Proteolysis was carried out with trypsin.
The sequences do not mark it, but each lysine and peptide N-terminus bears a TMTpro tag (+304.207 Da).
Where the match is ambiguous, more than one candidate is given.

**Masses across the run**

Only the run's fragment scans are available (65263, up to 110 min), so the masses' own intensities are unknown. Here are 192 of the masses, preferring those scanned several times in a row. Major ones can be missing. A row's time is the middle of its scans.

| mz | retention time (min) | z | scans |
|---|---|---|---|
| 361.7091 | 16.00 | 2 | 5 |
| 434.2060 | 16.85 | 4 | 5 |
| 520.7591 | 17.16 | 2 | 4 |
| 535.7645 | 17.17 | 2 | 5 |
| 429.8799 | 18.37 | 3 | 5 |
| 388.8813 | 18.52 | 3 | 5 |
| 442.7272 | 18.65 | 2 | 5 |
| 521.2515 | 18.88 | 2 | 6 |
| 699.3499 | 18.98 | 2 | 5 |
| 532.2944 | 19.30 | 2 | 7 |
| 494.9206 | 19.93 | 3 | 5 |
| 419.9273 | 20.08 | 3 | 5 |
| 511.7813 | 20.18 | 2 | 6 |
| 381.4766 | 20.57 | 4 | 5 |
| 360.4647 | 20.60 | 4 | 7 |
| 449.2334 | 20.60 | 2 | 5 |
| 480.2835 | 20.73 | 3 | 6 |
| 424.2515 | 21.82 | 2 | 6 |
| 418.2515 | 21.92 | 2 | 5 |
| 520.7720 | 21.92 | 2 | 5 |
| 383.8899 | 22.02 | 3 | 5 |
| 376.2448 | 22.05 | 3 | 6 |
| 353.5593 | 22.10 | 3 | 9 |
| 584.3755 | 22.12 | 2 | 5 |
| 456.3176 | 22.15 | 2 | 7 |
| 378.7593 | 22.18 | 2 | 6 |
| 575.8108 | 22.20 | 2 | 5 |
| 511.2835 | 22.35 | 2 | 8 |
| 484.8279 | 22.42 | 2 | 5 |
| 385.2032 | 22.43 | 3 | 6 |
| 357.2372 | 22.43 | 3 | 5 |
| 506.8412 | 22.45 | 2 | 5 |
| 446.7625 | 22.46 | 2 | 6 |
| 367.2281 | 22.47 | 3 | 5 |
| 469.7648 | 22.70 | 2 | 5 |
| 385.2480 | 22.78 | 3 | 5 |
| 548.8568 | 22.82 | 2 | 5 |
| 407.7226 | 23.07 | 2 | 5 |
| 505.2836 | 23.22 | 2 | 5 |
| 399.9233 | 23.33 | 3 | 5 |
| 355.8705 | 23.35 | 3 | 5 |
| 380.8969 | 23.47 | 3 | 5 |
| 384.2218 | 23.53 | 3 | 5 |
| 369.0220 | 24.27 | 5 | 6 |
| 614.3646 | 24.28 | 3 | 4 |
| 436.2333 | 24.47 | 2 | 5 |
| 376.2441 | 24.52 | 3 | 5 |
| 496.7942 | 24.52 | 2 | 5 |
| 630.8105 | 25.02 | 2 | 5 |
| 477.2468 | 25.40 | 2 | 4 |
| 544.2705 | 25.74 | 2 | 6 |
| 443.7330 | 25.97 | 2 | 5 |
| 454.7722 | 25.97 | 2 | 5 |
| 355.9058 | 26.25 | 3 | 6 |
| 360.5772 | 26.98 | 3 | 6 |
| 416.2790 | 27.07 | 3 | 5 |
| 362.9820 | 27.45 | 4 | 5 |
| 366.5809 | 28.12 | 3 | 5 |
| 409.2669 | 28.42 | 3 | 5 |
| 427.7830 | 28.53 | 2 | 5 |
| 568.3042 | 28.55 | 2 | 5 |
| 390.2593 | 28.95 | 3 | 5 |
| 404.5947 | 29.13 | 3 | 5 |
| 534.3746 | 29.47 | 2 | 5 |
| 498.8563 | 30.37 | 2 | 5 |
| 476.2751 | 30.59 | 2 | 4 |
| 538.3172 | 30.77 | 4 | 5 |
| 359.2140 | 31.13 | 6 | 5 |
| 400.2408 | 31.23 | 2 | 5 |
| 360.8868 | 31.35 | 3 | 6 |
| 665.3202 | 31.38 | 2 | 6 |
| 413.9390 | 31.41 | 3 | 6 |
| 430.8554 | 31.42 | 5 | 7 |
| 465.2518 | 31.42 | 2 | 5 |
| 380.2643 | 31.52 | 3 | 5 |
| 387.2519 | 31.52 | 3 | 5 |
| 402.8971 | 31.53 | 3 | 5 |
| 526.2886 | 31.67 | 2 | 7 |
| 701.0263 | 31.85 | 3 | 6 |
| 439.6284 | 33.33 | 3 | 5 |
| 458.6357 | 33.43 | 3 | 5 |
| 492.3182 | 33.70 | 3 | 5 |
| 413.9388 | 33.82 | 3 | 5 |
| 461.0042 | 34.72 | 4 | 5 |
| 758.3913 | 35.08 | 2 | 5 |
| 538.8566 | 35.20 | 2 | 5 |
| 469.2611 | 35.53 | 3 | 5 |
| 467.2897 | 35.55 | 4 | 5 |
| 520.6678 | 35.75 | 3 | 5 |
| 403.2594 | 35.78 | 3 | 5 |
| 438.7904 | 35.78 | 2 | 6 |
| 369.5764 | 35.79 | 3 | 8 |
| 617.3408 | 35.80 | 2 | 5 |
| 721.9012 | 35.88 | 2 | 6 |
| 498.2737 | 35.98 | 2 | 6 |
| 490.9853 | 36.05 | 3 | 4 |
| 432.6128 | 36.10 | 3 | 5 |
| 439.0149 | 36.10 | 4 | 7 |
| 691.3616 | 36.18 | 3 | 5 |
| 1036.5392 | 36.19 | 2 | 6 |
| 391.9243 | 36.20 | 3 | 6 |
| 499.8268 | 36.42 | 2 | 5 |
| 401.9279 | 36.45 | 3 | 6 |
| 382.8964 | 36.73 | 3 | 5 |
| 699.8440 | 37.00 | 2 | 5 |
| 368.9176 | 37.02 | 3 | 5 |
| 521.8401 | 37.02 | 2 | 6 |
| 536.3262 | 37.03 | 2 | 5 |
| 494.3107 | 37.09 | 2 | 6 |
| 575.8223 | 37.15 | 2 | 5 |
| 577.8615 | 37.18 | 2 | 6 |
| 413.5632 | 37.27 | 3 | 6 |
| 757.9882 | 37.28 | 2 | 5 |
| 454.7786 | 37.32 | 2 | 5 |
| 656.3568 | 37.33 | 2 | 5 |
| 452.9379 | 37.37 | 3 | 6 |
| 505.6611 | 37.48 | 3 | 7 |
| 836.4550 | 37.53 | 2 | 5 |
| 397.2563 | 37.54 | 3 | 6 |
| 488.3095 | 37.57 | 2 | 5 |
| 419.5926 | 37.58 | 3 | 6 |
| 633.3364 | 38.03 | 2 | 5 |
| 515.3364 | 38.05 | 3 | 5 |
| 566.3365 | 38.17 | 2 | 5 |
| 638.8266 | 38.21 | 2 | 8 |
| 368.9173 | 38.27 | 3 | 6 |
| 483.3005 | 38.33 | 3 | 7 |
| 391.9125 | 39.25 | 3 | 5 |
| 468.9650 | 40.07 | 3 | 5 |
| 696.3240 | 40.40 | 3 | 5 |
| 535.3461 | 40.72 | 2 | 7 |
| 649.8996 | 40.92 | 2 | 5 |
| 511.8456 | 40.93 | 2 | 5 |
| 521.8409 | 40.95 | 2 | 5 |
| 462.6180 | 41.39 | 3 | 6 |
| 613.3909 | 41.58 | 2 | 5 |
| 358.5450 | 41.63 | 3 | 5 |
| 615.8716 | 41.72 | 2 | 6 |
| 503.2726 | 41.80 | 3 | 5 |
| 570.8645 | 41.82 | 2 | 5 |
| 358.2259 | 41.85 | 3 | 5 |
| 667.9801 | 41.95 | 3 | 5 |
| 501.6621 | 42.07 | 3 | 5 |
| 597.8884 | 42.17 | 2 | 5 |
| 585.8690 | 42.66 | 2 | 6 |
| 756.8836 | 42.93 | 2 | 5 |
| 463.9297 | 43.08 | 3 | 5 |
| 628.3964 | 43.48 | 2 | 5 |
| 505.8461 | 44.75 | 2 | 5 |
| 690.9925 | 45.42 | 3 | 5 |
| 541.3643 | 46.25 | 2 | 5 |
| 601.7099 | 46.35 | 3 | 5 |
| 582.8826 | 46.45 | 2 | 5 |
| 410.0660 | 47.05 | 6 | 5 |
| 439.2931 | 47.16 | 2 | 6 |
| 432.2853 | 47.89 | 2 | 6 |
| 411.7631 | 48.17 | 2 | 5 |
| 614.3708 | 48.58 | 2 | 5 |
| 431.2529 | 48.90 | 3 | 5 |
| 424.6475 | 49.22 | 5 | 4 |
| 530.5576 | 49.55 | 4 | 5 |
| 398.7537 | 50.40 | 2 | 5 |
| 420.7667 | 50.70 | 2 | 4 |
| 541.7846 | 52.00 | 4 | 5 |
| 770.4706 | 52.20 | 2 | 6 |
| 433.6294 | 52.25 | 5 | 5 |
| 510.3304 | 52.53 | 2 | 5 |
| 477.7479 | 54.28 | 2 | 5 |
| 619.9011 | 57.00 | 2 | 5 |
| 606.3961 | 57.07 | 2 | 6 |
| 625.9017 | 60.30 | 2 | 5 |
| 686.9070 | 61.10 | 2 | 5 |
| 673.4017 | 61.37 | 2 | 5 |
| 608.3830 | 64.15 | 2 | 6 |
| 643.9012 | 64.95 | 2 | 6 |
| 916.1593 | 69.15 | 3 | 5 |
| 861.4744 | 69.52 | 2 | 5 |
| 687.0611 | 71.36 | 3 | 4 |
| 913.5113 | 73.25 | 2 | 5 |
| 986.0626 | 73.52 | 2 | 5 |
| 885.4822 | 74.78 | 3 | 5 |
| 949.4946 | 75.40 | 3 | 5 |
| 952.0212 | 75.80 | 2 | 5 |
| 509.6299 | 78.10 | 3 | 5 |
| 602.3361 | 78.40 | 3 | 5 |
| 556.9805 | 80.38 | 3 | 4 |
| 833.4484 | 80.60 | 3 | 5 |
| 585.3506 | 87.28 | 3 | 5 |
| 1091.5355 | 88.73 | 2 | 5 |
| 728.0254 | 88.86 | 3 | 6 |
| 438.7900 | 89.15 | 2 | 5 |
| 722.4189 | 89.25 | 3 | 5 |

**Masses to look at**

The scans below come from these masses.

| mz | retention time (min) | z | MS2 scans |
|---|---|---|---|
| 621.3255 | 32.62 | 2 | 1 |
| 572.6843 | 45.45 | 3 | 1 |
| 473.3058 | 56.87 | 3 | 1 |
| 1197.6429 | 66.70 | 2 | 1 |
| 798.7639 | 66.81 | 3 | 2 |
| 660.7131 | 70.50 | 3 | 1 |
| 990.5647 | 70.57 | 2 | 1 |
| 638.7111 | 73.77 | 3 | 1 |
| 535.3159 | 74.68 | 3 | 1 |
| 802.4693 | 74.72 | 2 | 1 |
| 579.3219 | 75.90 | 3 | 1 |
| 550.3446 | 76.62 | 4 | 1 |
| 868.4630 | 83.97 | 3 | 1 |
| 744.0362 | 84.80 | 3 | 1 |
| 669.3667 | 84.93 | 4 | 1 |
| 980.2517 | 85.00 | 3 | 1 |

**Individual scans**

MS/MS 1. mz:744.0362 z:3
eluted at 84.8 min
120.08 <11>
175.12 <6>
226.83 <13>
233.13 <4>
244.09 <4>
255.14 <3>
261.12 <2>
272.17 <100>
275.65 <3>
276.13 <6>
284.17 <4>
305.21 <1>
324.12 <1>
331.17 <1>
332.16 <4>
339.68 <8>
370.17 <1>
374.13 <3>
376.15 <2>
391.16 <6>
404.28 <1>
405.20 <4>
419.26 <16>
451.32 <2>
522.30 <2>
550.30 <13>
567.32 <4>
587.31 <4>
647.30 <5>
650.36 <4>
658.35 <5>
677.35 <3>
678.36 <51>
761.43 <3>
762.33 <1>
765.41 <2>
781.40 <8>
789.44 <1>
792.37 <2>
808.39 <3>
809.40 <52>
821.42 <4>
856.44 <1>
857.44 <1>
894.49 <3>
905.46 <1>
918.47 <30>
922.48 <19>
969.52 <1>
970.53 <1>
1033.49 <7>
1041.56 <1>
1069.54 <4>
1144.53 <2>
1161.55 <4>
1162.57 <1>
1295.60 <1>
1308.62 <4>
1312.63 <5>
Top hit: NMQMIFQDPYASLDPR
Estimated confidence: 99%
Interpreted peaks:
175.12: y1 +R
272.17: y2 +P
587.31: y5 +SLD
658.35: y6 +A
821.42: y7 +Y
918.47: y8 +P
1033.49: y9 +D
1161.55: y10 +Q
1308.62: y11 +F
419.26: b1 +N
550.30: b2 +M
678.36: b3 +Q
809.40: b4 +M
922.48: b5 +I
1069.54: b6 +F
1312.63: b8 +QD
255.14: y2-NH3
370.17: y3-NH3
1144.53: y10-NH3
792.37: b4-NH3
905.46: b5-NH3
1295.60: b8-NH3
522.30: a2
650.36: a3
781.40: a4
894.49: a5
1041.56: a6
233.13: int(PY-CO)
244.09: int(QD)
261.12: int(PY)
276.13: int(FQ)
332.16: int(PYA)
376.15: int(DPY)
391.16: int(FQD)
647.30: int(PYASLD)
120.08: Imm-F
305.21: tag ion

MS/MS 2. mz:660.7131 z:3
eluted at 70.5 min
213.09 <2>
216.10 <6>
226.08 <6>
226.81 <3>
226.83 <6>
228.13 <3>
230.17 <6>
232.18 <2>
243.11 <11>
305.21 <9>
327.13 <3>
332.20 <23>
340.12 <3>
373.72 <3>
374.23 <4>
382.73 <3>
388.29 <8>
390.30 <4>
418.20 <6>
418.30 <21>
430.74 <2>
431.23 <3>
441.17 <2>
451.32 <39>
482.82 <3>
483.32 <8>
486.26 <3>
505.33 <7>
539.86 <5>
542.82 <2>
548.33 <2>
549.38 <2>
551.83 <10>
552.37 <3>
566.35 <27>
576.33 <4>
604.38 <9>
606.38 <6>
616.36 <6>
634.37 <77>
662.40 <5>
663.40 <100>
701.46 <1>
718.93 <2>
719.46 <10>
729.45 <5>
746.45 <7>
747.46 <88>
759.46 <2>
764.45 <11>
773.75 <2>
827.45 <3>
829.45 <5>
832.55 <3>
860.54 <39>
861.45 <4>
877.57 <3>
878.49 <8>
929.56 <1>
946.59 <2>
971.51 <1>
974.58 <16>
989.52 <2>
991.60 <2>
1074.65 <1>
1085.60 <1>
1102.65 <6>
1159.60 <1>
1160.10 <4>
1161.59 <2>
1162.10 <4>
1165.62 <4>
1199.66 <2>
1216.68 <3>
Top hit: ISEILNQNTPDK
Estimated confidence: 99%
Interpreted peaks:
451.32: y1 +K
566.35: y2 +D
663.40: y3 +P
332.20: y3++
764.45: y4 +T
382.73: y4++
878.49: y5 +N
418.30: b1 +I
505.33: b2 +S
634.37: b3 +E
747.46: b4 +I
860.54: b5 +L
974.58: b6 +N
1102.65: b7 +Q
1216.68: b8 +N
548.33: y2-H2O
373.72: y4-H2O++
430.74: y5-H2O++
431.23: y5-NH3++
989.52: y6-NH3
616.36: b3-H2O
729.45: b4-H2O
1085.60: b7-NH3
1199.66: b8-NH3
390.30: a1
606.38: a3
719.46: a4
832.55: a5
946.59: a6
1074.65: a7
213.09: int(PD)
216.10: int(NT)
228.13: int(LN)
243.11: int(NQ)
305.21: tag ion

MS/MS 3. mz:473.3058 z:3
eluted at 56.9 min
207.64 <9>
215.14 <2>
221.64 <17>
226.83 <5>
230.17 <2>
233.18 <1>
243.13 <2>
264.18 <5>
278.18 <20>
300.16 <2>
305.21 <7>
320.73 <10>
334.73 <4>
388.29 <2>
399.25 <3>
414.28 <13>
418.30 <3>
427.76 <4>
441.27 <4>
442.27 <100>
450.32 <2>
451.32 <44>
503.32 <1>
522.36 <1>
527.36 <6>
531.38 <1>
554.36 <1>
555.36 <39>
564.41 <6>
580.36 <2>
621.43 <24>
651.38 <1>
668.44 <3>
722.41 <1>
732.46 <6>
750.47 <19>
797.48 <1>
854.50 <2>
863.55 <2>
Top hit: HILEGLK
Estimated confidence: 75%
Not ruled out: HLIEGIK (confidence 20%)
These differ only by I and L, which have the same mass.
Interpreted peaks (first sequence):
451.32: y1 +K
564.41: y2 +L
621.43: y3 +G
750.47: y4 +E
863.55: y5 +L
442.27: b1 +H
221.64: b1++
555.36: b2 +I
278.18: b2++
668.44: b3 +L
334.73: b3++
797.48: b4 +E
399.25: b4++
854.50: b5 +G
427.76: b5++
732.46: y4-H2O
414.28: a1
527.36: a2
215.14: int(LE-CO)
243.13: int(LE)
300.16: int(LEG)
305.21: tag ion

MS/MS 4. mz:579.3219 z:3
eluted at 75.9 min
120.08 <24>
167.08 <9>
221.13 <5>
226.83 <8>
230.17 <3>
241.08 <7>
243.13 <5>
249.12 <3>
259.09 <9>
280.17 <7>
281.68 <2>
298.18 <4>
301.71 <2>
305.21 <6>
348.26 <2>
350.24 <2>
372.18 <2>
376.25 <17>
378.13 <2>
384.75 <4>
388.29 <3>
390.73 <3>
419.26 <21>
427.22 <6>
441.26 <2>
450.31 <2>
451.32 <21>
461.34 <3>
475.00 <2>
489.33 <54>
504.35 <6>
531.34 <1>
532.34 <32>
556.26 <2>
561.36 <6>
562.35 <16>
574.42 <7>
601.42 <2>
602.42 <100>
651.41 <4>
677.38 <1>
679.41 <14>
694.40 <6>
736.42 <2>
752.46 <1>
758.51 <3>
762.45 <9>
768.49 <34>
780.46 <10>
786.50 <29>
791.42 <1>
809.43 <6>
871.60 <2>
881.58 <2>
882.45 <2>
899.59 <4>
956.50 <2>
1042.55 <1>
Top hit: NIFTFDDQK
Estimated confidence: 99%
Interpreted peaks:
451.32: y1 +K
694.40: y3 +DQ
809.43: y4 +D
956.50: y5 +F
419.26: b1 +N
532.34: b2 +I
679.41: b3 +F
780.46: b4 +T
1042.55: b6 +FD
561.36: y2-H2O
562.35: y2-NH3
281.68: y2-NH3++
677.38: y3-NH3
791.42: y4-H2O
762.45: b4-H2O
504.35: a2
651.41: a3
752.46: a4
378.13: int(FDD)
120.08: Imm-F
305.21: tag ion

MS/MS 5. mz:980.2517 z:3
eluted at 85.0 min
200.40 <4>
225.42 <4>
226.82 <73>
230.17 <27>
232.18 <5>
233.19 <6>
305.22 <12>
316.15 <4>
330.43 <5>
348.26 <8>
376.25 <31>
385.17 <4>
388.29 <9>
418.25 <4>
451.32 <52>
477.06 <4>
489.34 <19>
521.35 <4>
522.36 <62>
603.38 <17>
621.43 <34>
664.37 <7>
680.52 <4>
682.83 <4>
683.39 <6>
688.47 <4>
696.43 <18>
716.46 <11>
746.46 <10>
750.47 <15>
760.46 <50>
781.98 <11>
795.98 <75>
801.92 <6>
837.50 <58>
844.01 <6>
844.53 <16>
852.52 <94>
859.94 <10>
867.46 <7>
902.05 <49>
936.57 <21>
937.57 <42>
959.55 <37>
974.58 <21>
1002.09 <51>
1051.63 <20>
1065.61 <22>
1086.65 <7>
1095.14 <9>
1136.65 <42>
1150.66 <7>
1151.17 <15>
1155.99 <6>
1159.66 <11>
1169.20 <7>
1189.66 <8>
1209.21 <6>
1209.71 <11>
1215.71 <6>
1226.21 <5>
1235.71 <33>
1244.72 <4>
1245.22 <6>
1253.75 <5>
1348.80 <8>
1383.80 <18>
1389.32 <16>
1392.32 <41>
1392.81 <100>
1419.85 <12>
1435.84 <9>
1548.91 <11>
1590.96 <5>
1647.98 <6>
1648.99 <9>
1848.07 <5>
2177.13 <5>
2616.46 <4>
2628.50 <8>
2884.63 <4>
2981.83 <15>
Top hit: ALNLQDKQAIVAEVSEVAK
Estimated confidence: 99%
Interpreted peaks:
451.32: y1 +K
522.36: y2 +A
621.43: y3 +V
750.47: y4 +E
837.50: y5 +S
936.57: y6 +V
1065.61: y7 +E
1136.65: y8 +A
1235.71: y9 +V
1348.80: y10 +I
1419.85: y11 +A
376.25: b1 +A
489.34: b2 +L
603.38: b3 +N
716.46: b4 +L
844.53: b5 +Q
959.55: b6 +D
696.43: b7++ +K
760.46: b8++ +Q
1590.96: b9 +A
795.98: b9++
852.52: b10++ +I
902.05: b11++ +V
937.57: b12++ +A
1002.09: b13++ +E
1051.63: b14++ +V
1095.14: b15++ +S
1159.66: b16++ +E
1209.21: b17++ +V
1244.72: b18++ +A
844.01: b10-NH3++
1150.66: b16-H2O++
348.26: a1
688.47: a4
974.58: prec-NH3+++
316.15: int(EVS)
305.22: tag ion
1151.17: b16-H2O++ isotope
1209.71: b17++ isotope
1245.22: b18++ isotope

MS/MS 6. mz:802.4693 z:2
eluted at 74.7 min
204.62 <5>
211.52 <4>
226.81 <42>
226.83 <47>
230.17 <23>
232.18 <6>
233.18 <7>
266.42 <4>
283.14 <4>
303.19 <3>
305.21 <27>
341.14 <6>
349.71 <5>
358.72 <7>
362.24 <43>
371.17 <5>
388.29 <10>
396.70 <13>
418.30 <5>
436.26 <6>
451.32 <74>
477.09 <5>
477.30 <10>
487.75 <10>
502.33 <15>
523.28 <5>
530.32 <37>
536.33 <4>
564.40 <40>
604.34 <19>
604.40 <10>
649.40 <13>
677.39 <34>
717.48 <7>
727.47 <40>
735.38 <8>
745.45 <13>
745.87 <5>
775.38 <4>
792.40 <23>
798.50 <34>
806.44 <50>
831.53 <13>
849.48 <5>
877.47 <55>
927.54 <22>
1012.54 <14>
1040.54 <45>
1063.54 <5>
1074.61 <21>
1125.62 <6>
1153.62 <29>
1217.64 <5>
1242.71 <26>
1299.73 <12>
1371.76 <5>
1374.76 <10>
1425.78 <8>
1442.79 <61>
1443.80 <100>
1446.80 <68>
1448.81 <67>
Top hit: GPAFEAYLK
Estimated confidence: 99%
Interpreted peaks:
451.32: y1 +K
564.40: y2 +L
727.47: y3 +Y
798.50: y4 +A
927.54: y5 +E
1074.61: y6 +F
1242.71: y8 +PA
362.24: b1 +G
530.32: b3 +PA
677.39: b4 +F
806.44: b5 +E
877.47: b6 +A
1040.54: b7 +Y
1153.62: b8 +L
502.33: a3
649.40: a4
849.48: a6
1012.54: a7
1125.62: a8
305.21: tag ion

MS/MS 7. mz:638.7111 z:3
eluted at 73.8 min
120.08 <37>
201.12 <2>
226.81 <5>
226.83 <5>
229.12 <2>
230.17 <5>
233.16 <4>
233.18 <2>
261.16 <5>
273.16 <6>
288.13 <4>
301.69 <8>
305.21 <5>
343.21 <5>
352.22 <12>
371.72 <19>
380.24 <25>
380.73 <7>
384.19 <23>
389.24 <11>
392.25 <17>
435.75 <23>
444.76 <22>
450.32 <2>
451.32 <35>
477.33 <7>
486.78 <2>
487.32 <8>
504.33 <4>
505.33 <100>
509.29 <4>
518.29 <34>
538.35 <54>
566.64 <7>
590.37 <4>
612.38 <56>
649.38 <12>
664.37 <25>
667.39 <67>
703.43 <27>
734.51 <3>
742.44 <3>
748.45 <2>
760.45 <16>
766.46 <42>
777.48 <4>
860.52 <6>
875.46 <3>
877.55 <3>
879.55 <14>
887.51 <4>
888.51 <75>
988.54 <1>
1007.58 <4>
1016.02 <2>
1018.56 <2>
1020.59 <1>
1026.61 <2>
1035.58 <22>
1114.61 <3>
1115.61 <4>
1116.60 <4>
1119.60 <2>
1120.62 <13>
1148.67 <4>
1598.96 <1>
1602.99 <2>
Top hit: SIPTGQFLVESK
Estimated confidence: 99%
Interpreted peaks:
451.32: y1 +K
538.35: y2 +S
667.39: y3 +E
766.46: y4 +V
879.55: y5 +L
1026.61: y6 +F
392.25: b1 +S
505.33: b2 +I
703.43: b4 +PT
760.45: b5 +G
888.51: b6 +Q
1035.58: b7 +F
1148.67: b8 +L
649.38: y3-H2O
748.45: y4-H2O
487.32: b2-H2O
742.44: b5-H2O
1018.56: b7-NH3
477.33: a2
860.52: a6
1007.58: a7
201.12: int(VE-CO)
229.12: int(VE)
233.16: int(FL-CO)
261.16: int(FL)
384.19: int(PTGQ)
120.08: Imm-F
305.21: tag ion
Probably co-isolated: MLDPNLLR (2+), giving y5 612.38, b3 664.37, b5 875.46, b6 988.54

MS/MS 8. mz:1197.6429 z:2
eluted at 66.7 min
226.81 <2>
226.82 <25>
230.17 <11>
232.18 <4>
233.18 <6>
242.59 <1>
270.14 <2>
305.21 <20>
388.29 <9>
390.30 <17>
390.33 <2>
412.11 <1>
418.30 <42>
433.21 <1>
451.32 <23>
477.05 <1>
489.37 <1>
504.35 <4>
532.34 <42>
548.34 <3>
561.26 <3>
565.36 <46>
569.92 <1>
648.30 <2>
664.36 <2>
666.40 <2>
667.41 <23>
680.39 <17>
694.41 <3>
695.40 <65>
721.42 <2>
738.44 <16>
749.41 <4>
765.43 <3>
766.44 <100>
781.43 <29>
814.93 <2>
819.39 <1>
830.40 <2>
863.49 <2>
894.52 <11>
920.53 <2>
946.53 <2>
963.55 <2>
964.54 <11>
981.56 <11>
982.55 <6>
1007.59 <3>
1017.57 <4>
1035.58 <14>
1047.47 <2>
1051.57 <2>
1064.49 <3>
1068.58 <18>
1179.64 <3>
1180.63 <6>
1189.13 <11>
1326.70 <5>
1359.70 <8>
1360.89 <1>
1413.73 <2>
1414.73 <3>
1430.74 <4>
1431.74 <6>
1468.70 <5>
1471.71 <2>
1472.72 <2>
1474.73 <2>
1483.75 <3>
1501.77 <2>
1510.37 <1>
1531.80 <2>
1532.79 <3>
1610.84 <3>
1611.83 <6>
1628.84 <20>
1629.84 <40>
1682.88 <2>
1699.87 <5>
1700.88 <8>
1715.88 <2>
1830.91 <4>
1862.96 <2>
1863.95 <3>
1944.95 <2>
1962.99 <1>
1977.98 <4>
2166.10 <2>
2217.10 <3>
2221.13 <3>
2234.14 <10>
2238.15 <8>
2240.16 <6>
Top hit: LNYAPTAYQSSLTDNK
Estimated confidence: 99%
Interpreted peaks:
451.32: y1 +K
565.36: y2 +N
680.39: y3 +D
781.43: y4 +T
894.52: y5 +L
981.56: y6 +S
1068.58: y7 +S
1359.70: y9 +YQ
1430.74: y10 +A
1531.80: y11 +T
1628.84: y12 +P
814.93: y12++
1699.87: y13 +A
418.30: b1 +L
532.34: b2 +N
695.40: b3 +Y
766.44: b4 +A
863.49: b5 +P
964.54: b6 +T
1035.58: b7 +A
1326.70: b9 +YQ
1413.73: b10 +S
548.34: y2-NH3
963.55: y6-H2O
1610.84: y12-H2O
749.41: b4-NH3
946.53: b6-H2O
1017.57: b7-H2O
1180.63: b8-H2O
390.30: a1
504.35: a2
667.41: a3
738.44: a4
1007.59: a7
1189.13: prec-NH3++
270.14: int(APT)
433.21: int(YAPT)
561.26: int(PTAYQ)
648.30: int(PTAYQS)
305.21: tag ion
1431.74: y10 isotope
1532.79: y11 isotope
1611.83: y12-H2O isotope
1700.88: y13 isotope

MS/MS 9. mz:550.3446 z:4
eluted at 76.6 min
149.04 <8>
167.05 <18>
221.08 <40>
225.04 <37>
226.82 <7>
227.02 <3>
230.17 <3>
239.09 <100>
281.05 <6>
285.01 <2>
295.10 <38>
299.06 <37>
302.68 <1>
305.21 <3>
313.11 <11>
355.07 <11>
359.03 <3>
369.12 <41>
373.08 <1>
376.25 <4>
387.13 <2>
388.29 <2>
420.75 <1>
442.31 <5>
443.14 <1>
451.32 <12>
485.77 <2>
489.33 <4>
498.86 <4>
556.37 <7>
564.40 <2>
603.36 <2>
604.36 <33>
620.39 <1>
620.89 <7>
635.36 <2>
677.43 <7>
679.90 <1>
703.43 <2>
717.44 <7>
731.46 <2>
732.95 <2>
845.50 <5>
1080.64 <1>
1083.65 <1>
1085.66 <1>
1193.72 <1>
Top hit: AIDIQLEDLKK
Estimated confidence: 99%
Interpreted peaks:
451.32: y1 +K
442.31: y2++ +K
498.86: y3++ +L
556.37: y4++ +D
620.89: y5++ +E
677.43: y6++ +L
376.25: b1 +A
489.33: b2 +I
604.36: b3 +D
717.44: b4 +I
845.50: b5 +Q
732.95: y7-NH3++
305.21: tag ion

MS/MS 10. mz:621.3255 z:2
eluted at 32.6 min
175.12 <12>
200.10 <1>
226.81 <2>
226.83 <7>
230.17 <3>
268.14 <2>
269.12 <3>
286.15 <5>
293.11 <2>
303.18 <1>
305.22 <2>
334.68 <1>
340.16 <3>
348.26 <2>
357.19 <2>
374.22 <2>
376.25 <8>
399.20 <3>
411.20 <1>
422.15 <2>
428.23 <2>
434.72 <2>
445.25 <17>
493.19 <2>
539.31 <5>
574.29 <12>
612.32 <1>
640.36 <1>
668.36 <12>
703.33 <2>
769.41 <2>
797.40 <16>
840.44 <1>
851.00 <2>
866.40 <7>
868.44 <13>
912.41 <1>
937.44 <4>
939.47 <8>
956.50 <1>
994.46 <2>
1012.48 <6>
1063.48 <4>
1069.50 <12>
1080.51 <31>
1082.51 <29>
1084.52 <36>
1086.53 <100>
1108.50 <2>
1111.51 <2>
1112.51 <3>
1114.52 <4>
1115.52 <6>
Top hit: AYEEAAQR
Estimated confidence: 99%
Interpreted peaks:
175.12: y1 +R
303.18: y2 +Q
374.22: y3 +A
445.25: y4 +A
574.29: y5 +E
703.33: y6 +E
866.40: y7 +Y
376.25: b1 +A
539.31: b2 +Y
668.36: b3 +E
797.40: b4 +E
868.44: b5 +A
939.47: b6 +A
286.15: y2-NH3
357.19: y3-NH3
428.23: y4-NH3
348.26: a1
640.36: a3
769.41: a4
840.44: a5
612.32: prec-H2O++
422.15: int(YEE)
493.19: int(YEEA)
305.22: tag ion

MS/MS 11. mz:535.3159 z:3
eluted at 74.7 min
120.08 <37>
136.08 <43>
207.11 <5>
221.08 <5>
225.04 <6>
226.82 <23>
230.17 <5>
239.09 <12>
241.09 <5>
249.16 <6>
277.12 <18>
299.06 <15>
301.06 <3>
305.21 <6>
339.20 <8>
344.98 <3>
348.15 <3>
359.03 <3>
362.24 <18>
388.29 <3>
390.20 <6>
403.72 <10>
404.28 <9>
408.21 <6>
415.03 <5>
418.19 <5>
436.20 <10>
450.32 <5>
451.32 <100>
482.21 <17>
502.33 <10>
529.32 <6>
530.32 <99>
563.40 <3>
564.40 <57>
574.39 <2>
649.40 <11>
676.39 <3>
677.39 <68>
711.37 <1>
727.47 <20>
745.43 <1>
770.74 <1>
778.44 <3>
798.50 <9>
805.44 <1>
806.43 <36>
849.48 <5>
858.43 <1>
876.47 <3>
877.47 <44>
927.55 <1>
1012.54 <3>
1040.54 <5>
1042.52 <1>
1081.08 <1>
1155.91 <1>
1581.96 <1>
Same neutral mass as scan 6, in a different charge state and at about the same time. Recurring here: that scan's b5, b6, b7, y1, y2, y3, y4 and y5.
Top hit: GPAFEAYLK
Estimated confidence: 99%
Interpreted peaks:
451.32: y1 +K
564.40: y2 +L
727.47: y3 +Y
798.50: y4 +A
927.55: y5 +E
362.24: b1 +G
530.32: b3 +PA
677.39: b4 +F
806.43: b5 +E
877.47: b6 +A
1040.54: b7 +Y
502.33: a3
649.40: a4
778.44: a5
849.48: a6
1012.54: a7
277.12: int(FE)
348.15: int(AFE)
120.08: Imm-F
136.08: Imm-Y
305.21: tag ion

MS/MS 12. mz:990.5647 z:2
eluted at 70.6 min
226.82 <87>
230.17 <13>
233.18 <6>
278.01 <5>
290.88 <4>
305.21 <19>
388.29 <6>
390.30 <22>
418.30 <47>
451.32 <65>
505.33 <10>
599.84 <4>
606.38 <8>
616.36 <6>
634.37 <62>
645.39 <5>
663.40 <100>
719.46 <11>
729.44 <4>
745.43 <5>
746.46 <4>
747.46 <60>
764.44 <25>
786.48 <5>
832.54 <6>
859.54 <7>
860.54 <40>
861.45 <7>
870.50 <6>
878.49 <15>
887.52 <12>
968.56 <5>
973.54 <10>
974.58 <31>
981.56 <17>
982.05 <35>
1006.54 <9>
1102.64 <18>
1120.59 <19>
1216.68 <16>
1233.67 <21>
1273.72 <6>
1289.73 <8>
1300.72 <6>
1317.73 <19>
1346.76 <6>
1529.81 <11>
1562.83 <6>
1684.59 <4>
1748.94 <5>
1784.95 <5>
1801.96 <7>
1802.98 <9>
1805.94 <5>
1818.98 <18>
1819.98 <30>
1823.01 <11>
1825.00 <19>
Same neutral mass as scan 2, at another charge and at about the same time. Recurring here: scan 2's b5, b6, b7, b8, y1, y3, y4 and y5.
Top hit: ISEILNQNTPDK
Estimated confidence: 99%
Interpreted peaks:
451.32: y1 +K
663.40: y3 +PD
764.44: y4 +T
878.49: y5 +N
1006.54: y6 +Q
1120.59: y7 +N
1233.67: y8 +L
1346.76: y9 +I
1562.83: y11 +SE
418.30: b1 +I
505.33: b2 +S
634.37: b3 +E
747.46: b4 +I
860.54: b5 +L
974.58: b6 +N
1102.64: b7 +Q
1216.68: b8 +N
1317.73: b9 +T
1529.81: b11 +PD
645.39: y3-H2O
861.45: y5-NH3
616.36: b3-H2O
390.30: a1
606.38: a3
719.46: a4
1289.73: a9
981.56: prec-H2O++
982.05: prec-NH3++
305.21: tag ion

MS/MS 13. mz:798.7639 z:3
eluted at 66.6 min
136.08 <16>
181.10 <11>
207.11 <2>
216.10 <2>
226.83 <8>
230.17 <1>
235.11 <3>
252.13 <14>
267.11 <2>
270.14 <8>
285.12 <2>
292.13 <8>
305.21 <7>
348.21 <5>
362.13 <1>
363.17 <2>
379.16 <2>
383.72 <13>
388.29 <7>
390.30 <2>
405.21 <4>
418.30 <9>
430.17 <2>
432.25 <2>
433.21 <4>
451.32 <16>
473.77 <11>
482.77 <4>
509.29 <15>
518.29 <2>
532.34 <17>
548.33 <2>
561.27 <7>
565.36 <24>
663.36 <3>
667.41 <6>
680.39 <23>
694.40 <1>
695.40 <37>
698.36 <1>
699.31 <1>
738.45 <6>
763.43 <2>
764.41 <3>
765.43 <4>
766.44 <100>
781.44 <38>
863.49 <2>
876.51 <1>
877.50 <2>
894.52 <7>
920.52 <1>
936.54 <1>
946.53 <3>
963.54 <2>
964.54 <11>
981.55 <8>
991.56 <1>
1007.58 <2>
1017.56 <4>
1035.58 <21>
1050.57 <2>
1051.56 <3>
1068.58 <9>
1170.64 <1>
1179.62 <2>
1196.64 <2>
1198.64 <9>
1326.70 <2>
The same neutral mass as scan 8, in a different charge state and at about the same time. Recurring here: that scan's b9, y1, y2, y3, y4, y5, y6 and y7.
Top hit: LNYAPTAYQSSLTDNK
Estimated confidence: 99%
Interpreted peaks:
451.32: y1 +K
565.36: y2 +N
680.39: y3 +D
781.44: y4 +T
894.52: y5 +L
981.55: y6 +S
1068.58: y7 +S
1196.64: y8 +Q
418.30: b1 +L
532.34: b2 +N
695.40: b3 +Y
766.44: b4 +A
863.49: b5 +P
964.54: b6 +T
1035.58: b7 +A
1198.64: b8 +Y
1326.70: b9 +Q
548.33: y2-NH3
663.36: y3-NH3
763.43: y4-H2O
764.41: y4-NH3
876.51: y5-H2O
877.50: y5-NH3
963.54: y6-H2O
1050.57: y7-H2O
1051.56: y7-NH3
1179.62: y8-NH3
946.53: b6-H2O
1017.56: b7-H2O
390.30: a1
667.41: a3
738.45: a4
936.54: a6
1007.58: a7
1170.64: a8
207.11: int(YA-CO)
216.10: int(QS)
235.11: int(YA)
252.13: int(APT-H2O)
270.14: int(APT)
292.13: int(YQ)
363.17: int(AYQ)
379.16: int(YQS)
433.21: int(YAPT)
561.27: int(PTAYQ)
136.08: Imm-Y
305.21: tag ion

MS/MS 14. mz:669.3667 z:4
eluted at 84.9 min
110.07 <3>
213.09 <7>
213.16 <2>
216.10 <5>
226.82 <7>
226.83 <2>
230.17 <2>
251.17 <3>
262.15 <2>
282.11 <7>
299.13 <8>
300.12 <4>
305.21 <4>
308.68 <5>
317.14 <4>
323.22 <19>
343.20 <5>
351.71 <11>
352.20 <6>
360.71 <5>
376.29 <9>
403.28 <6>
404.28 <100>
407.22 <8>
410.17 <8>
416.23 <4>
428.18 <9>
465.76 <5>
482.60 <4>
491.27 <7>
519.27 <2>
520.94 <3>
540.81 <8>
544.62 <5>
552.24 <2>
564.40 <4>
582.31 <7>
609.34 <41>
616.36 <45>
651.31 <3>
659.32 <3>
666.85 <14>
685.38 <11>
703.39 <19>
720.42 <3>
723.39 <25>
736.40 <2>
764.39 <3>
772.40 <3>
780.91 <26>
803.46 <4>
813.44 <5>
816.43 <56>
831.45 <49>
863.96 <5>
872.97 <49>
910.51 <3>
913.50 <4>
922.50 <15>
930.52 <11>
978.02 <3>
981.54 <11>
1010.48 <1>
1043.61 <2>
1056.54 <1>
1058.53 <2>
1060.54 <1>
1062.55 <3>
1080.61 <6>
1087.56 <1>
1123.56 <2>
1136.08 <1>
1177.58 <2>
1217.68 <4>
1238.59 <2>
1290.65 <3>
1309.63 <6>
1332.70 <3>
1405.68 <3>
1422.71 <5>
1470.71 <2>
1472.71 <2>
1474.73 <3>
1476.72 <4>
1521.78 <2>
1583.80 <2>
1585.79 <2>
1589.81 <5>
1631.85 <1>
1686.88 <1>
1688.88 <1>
Top hit: unidentified

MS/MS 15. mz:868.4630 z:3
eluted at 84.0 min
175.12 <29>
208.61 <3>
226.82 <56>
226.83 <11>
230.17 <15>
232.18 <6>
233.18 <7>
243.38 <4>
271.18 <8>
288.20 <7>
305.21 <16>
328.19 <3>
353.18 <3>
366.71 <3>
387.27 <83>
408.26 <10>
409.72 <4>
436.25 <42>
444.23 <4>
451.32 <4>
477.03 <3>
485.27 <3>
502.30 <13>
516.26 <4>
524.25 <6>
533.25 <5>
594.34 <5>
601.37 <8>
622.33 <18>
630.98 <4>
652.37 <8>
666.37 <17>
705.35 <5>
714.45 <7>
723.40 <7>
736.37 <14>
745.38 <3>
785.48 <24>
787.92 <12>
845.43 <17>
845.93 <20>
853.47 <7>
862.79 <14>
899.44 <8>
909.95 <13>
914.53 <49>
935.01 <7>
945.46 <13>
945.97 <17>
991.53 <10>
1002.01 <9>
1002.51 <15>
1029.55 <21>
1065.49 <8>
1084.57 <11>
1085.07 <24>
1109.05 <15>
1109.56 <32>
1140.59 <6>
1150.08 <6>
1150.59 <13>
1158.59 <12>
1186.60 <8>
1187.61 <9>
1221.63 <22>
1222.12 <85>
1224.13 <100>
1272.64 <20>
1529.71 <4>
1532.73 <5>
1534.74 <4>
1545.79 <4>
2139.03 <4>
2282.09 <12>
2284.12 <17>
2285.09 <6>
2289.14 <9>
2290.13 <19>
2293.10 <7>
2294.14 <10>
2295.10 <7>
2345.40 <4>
Top hit: MWNYKNEDEALVDVLR
Estimated confidence: 99%
Interpreted peaks:
175.12: y1 +R
288.20: y2 +L
387.27: y3 +V
502.30: y4 +D
601.37: y5 +V
714.45: y6 +L
785.48: y7 +A
914.53: y8 +E
1029.55: y9 +D
1158.59: y10 +E
1272.64: y11 +N
991.53: y14++ +NYK
1084.57: y15++ +W
436.25: b1 +M
622.33: b2 +W
736.37: b3 +N
899.44: b4 +Y
666.37: b5++ +K
723.40: b6++ +N
787.92: b7++ +E
845.43: b8++ +D
909.95: b9++ +E
945.46: b10++ +A
1002.01: b11++ +L
1109.05: b13++ +VD
271.18: y2-NH3
485.27: y4-NH3
1140.59: y10-H2O
1150.08: b14-NH3++
408.26: a1
594.34: a2
862.79: prec-NH3+++
328.19: int(LVD)
305.21: tag ion
845.93: b8++ isotope
945.97: b10++ isotope
1002.51: b11++ isotope
1085.07: y15++ isotope
1109.56: b13++ isotope
1150.59: b14-NH3++ isotope

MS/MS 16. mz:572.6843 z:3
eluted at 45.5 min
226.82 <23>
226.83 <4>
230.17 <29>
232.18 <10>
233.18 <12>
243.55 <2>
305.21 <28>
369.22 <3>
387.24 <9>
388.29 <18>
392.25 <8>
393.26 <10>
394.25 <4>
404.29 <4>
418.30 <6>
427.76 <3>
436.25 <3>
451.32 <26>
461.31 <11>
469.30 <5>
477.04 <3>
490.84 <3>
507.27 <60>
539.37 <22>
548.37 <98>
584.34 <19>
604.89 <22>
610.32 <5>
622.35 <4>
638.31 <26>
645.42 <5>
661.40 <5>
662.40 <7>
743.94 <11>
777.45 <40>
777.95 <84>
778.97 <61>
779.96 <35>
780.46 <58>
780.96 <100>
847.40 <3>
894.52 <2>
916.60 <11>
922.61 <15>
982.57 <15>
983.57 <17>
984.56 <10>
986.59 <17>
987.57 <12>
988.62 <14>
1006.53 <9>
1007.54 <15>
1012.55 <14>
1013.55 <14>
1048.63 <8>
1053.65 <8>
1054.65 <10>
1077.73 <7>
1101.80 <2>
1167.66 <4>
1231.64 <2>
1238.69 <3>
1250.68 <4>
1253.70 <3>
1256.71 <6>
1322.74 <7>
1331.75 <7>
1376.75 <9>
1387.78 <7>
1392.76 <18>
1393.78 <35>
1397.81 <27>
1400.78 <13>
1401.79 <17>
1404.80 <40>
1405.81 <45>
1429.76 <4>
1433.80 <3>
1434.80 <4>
Top hit: SDMPKPK selected as M+1
Estimated confidence: 99%
Interpreted peaks:
451.32: y1 +K
548.37: y2 +P
490.84: y3++ +K
1077.73: y4 +P
539.37: y4++
604.89: y5++ +M
662.40: y6++ +D
392.25: b1 +S
507.27: b2 +D
638.31: b3 +M
584.34: b5++ +PK
610.32: a3
661.40: int(MPK)
305.21: tag ion

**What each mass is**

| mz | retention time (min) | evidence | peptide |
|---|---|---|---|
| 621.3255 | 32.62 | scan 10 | AYEEAAQR |
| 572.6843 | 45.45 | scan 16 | SDMPKPK selected as M+1 |
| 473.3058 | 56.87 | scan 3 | HILEGLK (I or L uncertain) |
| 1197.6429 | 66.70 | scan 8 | LNYAPTAYQSSLTDNK |
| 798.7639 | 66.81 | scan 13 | LNYAPTAYQSSLTDNK |
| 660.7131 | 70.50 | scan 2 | ISEILNQNTPDK |
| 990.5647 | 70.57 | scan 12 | ISEILNQNTPDK |
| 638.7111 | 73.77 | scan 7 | SIPTGQFLVESK |
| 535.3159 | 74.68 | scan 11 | GPAFEAYLK |
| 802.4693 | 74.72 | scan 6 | GPAFEAYLK |
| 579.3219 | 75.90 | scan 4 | NIFTFDDQK |
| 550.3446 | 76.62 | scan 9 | AIDIQLEDLKK |
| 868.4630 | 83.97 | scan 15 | MWNYKNEDEALVDVLR |
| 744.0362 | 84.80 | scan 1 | NMQMIFQDPYASLDPR |
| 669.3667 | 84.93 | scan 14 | unknown |
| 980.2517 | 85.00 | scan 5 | ALNLQDKQAIVAEVSEVAK |